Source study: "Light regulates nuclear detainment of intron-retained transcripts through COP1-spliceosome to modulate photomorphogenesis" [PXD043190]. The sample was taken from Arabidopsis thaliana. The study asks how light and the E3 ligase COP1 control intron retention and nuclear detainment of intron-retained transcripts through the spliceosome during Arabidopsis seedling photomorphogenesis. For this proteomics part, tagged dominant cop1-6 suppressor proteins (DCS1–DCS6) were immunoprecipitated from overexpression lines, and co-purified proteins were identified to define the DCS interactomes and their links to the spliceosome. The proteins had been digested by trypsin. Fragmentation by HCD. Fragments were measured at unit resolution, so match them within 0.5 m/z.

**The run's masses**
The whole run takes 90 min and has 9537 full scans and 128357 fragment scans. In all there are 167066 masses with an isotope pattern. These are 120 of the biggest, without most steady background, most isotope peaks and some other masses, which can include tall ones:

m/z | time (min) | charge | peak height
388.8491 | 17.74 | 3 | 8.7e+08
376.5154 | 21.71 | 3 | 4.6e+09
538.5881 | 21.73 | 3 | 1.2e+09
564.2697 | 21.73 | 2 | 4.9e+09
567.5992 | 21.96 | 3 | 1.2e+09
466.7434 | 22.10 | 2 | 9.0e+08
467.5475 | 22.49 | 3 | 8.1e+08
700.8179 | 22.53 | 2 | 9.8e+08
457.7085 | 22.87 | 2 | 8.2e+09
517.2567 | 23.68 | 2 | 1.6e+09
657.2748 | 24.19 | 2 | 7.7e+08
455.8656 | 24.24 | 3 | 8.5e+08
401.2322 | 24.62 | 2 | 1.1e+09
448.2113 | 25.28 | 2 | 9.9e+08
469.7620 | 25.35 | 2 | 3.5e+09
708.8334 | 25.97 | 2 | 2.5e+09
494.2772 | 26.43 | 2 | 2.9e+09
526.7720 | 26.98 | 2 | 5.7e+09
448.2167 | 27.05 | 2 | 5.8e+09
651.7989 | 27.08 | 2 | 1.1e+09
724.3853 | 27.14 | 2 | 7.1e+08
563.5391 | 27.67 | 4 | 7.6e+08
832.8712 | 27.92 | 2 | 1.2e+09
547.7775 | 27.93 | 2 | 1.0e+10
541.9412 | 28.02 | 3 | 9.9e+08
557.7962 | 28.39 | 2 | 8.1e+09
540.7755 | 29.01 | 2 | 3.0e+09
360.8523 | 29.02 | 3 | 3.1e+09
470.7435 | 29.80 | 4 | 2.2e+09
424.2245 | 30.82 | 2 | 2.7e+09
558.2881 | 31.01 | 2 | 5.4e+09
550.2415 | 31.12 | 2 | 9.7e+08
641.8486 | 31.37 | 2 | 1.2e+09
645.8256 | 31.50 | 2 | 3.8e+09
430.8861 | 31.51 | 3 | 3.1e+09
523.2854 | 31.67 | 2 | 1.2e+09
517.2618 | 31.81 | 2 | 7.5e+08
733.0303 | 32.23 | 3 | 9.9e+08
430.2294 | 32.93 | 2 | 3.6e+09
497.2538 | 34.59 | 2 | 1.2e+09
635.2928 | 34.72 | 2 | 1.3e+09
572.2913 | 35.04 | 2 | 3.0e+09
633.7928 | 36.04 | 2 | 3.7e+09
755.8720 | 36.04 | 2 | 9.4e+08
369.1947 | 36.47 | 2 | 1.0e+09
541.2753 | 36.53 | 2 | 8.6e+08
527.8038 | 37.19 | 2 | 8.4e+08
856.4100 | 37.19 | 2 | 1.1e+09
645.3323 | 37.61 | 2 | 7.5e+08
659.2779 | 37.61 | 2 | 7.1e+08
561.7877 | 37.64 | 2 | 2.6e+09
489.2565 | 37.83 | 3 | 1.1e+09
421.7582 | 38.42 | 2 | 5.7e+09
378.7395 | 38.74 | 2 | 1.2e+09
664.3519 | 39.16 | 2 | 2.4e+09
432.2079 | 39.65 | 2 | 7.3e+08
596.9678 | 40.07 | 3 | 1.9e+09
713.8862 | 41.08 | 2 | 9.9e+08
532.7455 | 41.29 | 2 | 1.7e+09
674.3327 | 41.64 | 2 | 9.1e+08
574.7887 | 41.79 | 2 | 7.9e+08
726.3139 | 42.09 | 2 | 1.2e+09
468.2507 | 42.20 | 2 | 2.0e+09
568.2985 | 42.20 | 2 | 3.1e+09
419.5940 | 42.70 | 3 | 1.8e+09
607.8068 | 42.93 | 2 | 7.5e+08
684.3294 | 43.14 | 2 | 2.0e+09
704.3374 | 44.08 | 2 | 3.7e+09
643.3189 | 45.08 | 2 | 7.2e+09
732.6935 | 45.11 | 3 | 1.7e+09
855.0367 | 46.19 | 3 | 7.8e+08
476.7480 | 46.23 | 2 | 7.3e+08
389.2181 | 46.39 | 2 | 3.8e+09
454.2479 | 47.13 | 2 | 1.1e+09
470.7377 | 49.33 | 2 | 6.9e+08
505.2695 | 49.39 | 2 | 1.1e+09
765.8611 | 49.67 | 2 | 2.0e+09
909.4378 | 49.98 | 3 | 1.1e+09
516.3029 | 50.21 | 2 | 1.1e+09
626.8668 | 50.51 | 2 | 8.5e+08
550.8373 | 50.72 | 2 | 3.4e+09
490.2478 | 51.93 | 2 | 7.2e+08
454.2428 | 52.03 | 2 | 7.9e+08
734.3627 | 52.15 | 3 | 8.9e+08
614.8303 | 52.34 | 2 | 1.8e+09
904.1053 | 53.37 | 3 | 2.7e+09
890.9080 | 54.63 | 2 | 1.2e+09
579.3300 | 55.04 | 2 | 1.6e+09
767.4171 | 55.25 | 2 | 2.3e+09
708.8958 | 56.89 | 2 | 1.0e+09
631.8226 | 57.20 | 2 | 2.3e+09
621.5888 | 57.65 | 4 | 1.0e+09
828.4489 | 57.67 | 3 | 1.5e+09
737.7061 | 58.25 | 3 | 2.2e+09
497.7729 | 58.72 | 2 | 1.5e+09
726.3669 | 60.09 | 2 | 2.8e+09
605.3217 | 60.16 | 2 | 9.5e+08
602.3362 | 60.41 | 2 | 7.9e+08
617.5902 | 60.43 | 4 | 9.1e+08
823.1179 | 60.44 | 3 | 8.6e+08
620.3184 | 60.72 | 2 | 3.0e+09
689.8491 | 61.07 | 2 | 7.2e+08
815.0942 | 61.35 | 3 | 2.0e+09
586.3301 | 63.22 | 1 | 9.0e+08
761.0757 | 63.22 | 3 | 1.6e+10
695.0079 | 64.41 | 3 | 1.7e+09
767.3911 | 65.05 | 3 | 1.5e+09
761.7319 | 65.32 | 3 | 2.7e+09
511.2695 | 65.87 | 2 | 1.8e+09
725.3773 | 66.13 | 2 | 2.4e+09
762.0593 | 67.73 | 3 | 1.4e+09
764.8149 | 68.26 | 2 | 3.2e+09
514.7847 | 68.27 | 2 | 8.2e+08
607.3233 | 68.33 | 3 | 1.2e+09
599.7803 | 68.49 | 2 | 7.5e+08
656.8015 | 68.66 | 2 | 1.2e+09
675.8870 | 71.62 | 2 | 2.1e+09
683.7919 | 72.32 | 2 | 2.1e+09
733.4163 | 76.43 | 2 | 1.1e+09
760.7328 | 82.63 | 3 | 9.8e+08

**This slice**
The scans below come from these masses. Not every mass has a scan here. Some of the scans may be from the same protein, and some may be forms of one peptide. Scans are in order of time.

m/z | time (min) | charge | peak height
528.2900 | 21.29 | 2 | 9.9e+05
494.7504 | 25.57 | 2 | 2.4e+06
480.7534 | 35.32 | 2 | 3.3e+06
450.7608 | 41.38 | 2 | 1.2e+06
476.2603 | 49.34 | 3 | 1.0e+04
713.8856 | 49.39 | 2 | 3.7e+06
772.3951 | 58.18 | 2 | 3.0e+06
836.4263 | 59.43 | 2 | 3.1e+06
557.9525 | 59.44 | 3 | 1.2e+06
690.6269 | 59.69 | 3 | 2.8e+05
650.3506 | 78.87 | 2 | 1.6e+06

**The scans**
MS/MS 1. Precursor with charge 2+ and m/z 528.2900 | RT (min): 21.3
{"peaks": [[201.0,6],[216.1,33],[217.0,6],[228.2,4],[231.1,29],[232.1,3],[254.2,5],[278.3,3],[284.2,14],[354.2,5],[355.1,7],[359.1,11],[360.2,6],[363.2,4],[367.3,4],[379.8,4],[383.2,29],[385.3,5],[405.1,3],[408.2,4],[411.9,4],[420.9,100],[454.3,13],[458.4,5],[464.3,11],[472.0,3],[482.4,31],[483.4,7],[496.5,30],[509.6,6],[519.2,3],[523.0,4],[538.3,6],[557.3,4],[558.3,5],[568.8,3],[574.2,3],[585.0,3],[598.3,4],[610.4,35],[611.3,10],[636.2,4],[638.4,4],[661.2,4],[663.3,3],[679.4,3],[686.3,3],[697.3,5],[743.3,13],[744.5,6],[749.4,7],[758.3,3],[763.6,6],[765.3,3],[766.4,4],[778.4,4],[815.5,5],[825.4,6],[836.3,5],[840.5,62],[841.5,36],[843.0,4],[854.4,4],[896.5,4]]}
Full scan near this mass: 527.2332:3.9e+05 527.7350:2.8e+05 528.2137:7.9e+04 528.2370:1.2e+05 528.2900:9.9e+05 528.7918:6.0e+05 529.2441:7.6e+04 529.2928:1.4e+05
Peak assignments: 420.9 y8++, 840.5 y8, 841.5 y8 M+1, 216.1 b2, 231.1 y2, 743.3 y7, 359.1 y3, 744.5 y7 M+1, 825.4 b8, 458.4 y4, 697.3 b7, 598.3 b6, 557.3 y5, 686.3 y6, 679.4 b7-H2O
Best match: SKPGEVVKPD
Confidence in the match: 99%
From: Chaperone protein dnaJ 2 (ATJ2, P42825)

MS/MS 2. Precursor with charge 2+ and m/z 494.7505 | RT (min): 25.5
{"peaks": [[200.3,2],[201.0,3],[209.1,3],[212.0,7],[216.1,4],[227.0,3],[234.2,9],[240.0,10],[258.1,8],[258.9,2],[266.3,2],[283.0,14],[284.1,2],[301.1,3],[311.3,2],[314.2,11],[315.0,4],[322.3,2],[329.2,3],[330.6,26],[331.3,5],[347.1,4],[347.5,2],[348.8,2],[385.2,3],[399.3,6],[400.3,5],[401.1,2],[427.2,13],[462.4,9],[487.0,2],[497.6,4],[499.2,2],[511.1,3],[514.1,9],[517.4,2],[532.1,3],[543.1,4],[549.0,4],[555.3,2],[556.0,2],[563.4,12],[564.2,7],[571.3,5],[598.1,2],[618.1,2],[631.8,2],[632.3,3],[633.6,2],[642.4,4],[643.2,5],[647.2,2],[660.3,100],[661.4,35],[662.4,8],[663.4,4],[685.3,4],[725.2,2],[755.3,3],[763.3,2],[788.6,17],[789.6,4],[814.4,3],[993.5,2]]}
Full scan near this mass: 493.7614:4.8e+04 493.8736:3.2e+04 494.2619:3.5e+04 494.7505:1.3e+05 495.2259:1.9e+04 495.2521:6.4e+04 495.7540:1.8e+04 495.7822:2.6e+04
Peak assignments: 660.3 y6, 661.4 y6 M+1, 330.6 y6++, 788.6 y8, 563.4 y5, 240.0 b3-H2O, 462.4 y4, 234.2 y2, 258.1 b3, 789.6 y8 M+1, 216.1 y2-H2O, 329.2 b4, 301.1 a4, 755.3 b8, 311.3 b4-H2O
Best match: EAGAPTDISK
Confidence in the match: 99%
From: T1N6.22 protein (T1N6.22, Q9LQ75)

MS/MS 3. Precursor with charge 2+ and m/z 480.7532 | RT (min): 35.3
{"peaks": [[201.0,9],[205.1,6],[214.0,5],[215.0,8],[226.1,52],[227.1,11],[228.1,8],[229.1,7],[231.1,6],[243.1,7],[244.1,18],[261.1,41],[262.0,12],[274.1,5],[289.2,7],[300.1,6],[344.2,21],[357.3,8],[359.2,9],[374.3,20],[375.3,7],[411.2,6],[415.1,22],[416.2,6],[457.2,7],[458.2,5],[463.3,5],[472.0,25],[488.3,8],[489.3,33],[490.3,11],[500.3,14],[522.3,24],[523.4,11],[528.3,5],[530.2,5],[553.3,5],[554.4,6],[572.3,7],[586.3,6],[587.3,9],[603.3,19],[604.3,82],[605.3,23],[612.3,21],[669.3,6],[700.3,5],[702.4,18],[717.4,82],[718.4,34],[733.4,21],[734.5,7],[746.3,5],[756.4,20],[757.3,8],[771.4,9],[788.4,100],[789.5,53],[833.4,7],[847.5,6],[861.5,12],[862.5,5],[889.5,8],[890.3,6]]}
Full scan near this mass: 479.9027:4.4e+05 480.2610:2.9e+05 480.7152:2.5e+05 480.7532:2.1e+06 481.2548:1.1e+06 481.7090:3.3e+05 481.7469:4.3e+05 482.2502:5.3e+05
Peak assignments: 788.4 y7, 604.3 y5, 717.4 y6, 789.5 y7 M+1, 226.1 b3-H2O, 261.1 y2, 718.4 y6 M+1, 489.3 y4, 472.0 parent-H2O++, 605.3 y5 M+1, 374.3 y3, 244.1 b3, 490.3 y4 M+1, 587.3 b6, 771.4 y7-NH3, 359.2 y6++, 889.5 y8, 243.1 y2-H2O, 375.3 y3 M+1, 586.3 y5-H2O
Best match: ATALDDLNK
Confidence in the match: 99%
From: Probable starch synthase 4, chloroplastic/amyloplastic (SS4, Q0WVX5)

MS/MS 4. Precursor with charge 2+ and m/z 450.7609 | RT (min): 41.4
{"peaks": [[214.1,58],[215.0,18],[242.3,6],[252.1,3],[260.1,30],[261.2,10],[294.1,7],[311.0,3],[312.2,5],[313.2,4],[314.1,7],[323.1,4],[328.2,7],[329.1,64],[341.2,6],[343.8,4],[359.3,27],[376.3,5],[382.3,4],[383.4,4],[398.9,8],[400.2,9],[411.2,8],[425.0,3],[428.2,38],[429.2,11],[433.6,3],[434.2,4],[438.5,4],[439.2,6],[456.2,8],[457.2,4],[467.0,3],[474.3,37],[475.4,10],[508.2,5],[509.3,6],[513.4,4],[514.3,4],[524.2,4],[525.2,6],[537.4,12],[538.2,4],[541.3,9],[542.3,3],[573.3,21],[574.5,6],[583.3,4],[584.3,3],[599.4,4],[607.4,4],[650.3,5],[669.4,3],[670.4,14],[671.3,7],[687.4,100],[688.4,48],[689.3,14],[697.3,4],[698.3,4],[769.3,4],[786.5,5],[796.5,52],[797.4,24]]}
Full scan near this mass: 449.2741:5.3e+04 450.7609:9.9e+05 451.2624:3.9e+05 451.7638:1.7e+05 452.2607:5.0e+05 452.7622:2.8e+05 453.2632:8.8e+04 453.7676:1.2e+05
Peak assignments: 687.4 y6, 214.1 b2, 688.4 y6 M+1, 474.3 y4, 260.1 y2, 359.3 y3, 573.3 y5, 670.4 y6-NH3, 475.4 y4 M+1, 671.3 y6-NH3 M+1, 328.2 b3, 574.5 y5 M+1, 341.2 y3-H2O, 525.2 b5-NH3, 786.5 y7, 524.2 b5-H2O, 542.3 b5, 669.4 y6-H2O
Best match: NVNVDVLK
Confidence in the match: 99%
From: T1N6.22 protein (T1N6.22, Q9LQ75)

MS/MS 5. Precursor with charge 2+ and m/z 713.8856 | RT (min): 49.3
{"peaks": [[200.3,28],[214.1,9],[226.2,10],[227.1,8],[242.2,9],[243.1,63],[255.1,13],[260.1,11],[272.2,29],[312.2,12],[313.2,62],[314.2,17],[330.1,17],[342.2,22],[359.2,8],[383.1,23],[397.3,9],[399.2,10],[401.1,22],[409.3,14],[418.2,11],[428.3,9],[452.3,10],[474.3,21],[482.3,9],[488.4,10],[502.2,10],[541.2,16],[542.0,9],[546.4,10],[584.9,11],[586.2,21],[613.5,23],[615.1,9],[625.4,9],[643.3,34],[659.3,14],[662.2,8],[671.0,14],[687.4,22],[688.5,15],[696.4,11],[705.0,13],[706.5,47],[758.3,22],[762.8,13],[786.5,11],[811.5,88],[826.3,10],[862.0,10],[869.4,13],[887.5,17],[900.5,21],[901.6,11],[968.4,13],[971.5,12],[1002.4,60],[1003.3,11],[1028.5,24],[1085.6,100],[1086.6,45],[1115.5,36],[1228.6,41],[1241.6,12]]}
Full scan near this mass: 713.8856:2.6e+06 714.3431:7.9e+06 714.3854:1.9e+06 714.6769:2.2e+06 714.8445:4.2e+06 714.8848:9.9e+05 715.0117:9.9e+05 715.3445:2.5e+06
Compared with scan 4, the neutral mass is about 526.25 Da heavier. Recurring here: that scan's y2, y3, y4, y6 and y7.
Peak assignments: 1085.6 y11, 243.1 b3, 1086.6 y11 M+1, 1028.5 y10, 342.2 b4, 687.4 y6, 900.5 y8, 474.3 y4, 705.0 parent-H2O++, 1241.6 y13, 971.5 y9, 901.6 y8 M+1, 786.5 y7, 260.1 y2, 226.2 b3-NH3, 399.2 b5, 428.3 a6, 242.2 y2-H2O, 359.2 y3
Best match: NAGVGGANVNVDVLK
Confidence in the match: 99%
From: T1N6.22 protein (T1N6.22, Q9LQ75)

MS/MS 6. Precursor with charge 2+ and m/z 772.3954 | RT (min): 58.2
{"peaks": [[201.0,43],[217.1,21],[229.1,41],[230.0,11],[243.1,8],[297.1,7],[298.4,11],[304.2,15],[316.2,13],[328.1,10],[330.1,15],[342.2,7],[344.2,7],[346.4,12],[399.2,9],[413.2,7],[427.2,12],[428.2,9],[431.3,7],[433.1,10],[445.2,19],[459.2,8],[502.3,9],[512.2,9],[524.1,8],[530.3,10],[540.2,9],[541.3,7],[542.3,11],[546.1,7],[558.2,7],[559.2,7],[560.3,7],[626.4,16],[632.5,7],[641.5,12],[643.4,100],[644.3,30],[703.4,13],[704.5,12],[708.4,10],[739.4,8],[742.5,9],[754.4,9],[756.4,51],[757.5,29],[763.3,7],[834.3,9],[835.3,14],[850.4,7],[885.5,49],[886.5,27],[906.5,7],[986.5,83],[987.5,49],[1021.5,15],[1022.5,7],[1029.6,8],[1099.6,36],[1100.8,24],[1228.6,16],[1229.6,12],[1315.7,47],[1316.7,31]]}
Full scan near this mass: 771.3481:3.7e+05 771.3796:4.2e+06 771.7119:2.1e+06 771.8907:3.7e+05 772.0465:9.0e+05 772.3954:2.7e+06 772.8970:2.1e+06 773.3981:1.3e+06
Peak assignments: 643.4 y5, 986.5 y8, 756.4 y6, 987.5 y8 M+1, 885.5 y7, 1315.7 y11, 201.0 a2, 229.1 b2, 1099.6 y9, 1316.7 y11 M+1, 644.3 y5 M+1, 757.5 y6 M+1, 886.5 y7 M+1, 1100.8 y9 M+1, 445.2 b4, 626.4 y5-NH3, 1228.6 y10, 304.2 y2, 316.2 b3, 1229.6 y10 M+1, 427.2 b4-H2O, 433.1 y3, 530.3 a5, 540.2 b5-H2O, 739.4 y6-NH3, 558.2 b5, 763.3 parent-H2O++
Best match: VESELTELPLEER
Confidence in the match: 99%
From: Obg-like ATPase 1 (ENGD-2, F4I3J0)

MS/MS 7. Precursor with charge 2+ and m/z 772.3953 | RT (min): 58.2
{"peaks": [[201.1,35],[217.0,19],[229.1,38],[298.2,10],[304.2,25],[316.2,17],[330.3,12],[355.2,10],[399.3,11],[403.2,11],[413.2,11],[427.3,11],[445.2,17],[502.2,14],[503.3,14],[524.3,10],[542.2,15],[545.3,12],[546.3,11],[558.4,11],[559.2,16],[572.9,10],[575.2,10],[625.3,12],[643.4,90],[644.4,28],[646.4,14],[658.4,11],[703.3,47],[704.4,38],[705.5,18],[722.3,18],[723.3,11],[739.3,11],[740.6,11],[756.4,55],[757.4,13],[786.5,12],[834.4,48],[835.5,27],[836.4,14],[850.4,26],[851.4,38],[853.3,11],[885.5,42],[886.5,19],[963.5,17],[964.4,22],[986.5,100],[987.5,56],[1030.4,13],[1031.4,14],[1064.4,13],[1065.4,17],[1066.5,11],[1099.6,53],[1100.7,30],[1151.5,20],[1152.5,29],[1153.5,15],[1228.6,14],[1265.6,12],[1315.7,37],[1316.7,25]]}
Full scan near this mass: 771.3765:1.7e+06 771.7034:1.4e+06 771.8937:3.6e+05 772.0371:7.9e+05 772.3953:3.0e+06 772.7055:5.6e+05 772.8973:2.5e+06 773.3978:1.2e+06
Same precursor as scan 6 and at about the same time. The peaks in common include scan 6's y2, y5, y6, y7, y8, y9, y10 and y11.
Peak assignments: 986.5 y8, 643.4 y5, 987.5 y8 M+1, 756.4 y6, 1099.6 y9, 885.5 y7, 229.1 b2, 1315.7 y11, 201.1 a2, 1100.7 y9 M+1, 644.4 y5 M+1, 304.2 y2, 1316.7 y11 M+1, 886.5 y7 M+1, 316.2 b3, 445.2 b4, 1228.6 y10, 757.4 y6 M+1, 625.3 y5-H2O, 546.3 y4, 658.4 y11++, 427.3 b4-H2O, 558.4 b5, 298.2 b3-H2O
Best match: VESELTELPLEER
Confidence in the match: 99%
From: Obg-like ATPase 1 (ENGD-2, F4I3J0)

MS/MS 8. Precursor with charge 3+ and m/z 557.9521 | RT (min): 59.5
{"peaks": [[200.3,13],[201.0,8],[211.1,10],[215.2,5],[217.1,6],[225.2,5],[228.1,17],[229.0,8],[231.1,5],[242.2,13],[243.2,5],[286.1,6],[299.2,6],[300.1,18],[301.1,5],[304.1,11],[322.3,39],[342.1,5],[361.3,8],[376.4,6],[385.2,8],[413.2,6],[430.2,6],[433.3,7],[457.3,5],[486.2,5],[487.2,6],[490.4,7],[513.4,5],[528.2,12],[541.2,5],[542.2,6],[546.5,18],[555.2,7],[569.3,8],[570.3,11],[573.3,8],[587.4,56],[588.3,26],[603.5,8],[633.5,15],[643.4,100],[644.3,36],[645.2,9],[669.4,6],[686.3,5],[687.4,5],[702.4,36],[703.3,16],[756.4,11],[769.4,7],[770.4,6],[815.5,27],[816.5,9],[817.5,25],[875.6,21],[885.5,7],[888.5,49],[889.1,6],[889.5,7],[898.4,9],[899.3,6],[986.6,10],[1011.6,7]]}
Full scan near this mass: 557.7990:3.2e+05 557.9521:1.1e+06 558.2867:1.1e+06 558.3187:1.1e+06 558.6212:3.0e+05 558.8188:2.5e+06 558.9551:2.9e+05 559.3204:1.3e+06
Relative to scan 6, the neutral mass is about 128.06 Da heavier. The peaks in common include scan 6's y2, y3, y5, y6, y7 and y8. Moved by the same mass: scan 6's b4 to 573.3 (b5 here), b5 to 686.3 (b6 here).
Peak assignments: 643.4 y5, 322.3 y5++, 644.3 y5 M+1, 546.5 y4, 228.1 b2, 528.2 y4-H2O, 304.1 y2, 756.4 y6, 211.1 b2-NH3, 986.6 y8, 898.4 b8-H2O, 573.3 b5, 385.2 b7-H2O++, 433.3 y3, 885.5 y7, 769.4 b7-H2O, 899.3 b8-H2O M+1, 217.1 y3++, 286.1 y2-H2O, 669.4 b6-NH3, 686.3 b6
Best match: QVESELTELPLEER
Confidence in the match: 99%
From: Obg-like ATPase 1 (ENGD-2, F4I3J0)

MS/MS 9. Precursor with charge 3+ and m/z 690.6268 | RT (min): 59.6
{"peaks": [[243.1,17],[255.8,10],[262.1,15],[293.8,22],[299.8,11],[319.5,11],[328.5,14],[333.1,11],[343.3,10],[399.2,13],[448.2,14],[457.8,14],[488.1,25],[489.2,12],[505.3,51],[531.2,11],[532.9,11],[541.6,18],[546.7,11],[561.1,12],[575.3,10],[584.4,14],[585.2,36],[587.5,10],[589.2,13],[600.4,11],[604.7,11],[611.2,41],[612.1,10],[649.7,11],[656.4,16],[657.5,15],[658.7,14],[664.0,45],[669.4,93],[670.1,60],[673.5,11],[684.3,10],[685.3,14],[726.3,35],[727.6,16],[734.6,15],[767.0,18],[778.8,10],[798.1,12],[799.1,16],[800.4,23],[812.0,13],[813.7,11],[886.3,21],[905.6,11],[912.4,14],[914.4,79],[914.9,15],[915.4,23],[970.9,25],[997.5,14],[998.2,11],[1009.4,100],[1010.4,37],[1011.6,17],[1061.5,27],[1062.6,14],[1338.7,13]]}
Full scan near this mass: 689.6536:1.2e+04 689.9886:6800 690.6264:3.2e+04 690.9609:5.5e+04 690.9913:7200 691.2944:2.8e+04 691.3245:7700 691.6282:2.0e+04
Peak assignments: 1009.4 y7, 914.4 b8, 505.3 y7++, 664.0 b11-H2O++, 611.2 y4, 1010.4 y7 M+1, 585.2 b5, 726.3 y5, 1061.5 b9, 488.1 b4, 262.1 y2, 1062.6 b9 M+1, 912.4 y6, 457.8 b8++, 448.2 y3, 812.0 b13++, 531.2 b9++, 684.3 b6, 612.1 y4 M+1
Best match: SRDEPVDDM[Oxidation]PWDYWSR
Confidence in the match: 99%
From: Probable starch synthase 4, chloroplastic/amyloplastic (SS4, Q0WVX5)

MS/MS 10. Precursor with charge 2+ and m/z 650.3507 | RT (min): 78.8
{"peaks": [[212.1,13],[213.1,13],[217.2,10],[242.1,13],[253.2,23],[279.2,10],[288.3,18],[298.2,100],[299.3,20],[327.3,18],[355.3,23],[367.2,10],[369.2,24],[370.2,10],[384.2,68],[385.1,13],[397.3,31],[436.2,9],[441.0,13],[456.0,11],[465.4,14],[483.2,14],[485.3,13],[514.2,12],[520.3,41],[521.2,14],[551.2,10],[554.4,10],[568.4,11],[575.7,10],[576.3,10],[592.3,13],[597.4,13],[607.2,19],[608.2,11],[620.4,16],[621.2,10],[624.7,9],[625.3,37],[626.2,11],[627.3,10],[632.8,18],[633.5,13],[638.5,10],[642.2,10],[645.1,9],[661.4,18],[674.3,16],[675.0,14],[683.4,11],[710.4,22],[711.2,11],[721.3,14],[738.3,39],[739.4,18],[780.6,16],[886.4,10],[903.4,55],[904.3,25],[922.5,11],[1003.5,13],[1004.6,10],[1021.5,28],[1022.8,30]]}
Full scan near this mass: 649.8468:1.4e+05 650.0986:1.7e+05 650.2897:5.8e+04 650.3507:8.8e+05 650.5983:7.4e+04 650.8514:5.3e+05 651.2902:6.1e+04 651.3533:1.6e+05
Peak assignments: 298.2 b3, 903.4 y9, 520.3 y5, 397.3 b4, 1021.5 b11, 904.3 y9 M+1, 369.2 a4, 674.3 y7-H2O, 780.6 b8, 521.2 y5 M+1, 1003.5 b11-H2O, 886.4 y9-NH3, 279.2 y2, 1004.6 b11-H2O M+1
Best match: LALVPNGDPSGLF
Confidence in the match: 70%
From: T1N6.22 protein (T1N6.22, Q9LQ75), if the peptide is right

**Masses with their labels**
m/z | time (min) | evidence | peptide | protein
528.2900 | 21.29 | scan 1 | SKPGEVVKPD | ATJ2
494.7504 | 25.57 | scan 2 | EAGAPTDISK | T1N6.22
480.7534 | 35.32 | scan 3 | ATALDDLNK | SS4
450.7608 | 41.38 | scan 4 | NVNVDVLK | T1N6.22
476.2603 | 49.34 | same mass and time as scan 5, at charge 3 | NAGVGGANVNVDVLK | T1N6.22
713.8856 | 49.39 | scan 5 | NAGVGGANVNVDVLK | T1N6.22
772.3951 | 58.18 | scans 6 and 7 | VESELTELPLEER | ENGD-2
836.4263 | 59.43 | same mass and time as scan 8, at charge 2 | QVESELTELPLEER | ENGD-2
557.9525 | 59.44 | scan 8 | QVESELTELPLEER | ENGD-2
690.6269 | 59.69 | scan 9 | SRDEPVDDM[Oxidation]PWDYWSR | SS4
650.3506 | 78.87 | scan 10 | LALVPNGDPSGLF (uncertain) | T1N6.22, if the peptide is right

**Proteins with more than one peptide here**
- Scans 2, 4 and 5: 3 peptides of T1N6.22 protein (T1N6.22, Q9LQ75). These scans cover residues 122-136 and 141-150 of its 325 residues. Scan 10 may belong here too.
- Scans 3 and 9: 2 peptides of Probable starch synthase 4, chloroplastic/amyloplastic (SS4, Q0WVX5). These scans cover residues 207-215 and 463-478 of its 1040 residues.
- Scans 6, 7 and 8: 2 peptides of Obg-like ATPase 1 (ENGD-2, F4I3J0). These scans cover residues 297-310 of its 421 residues.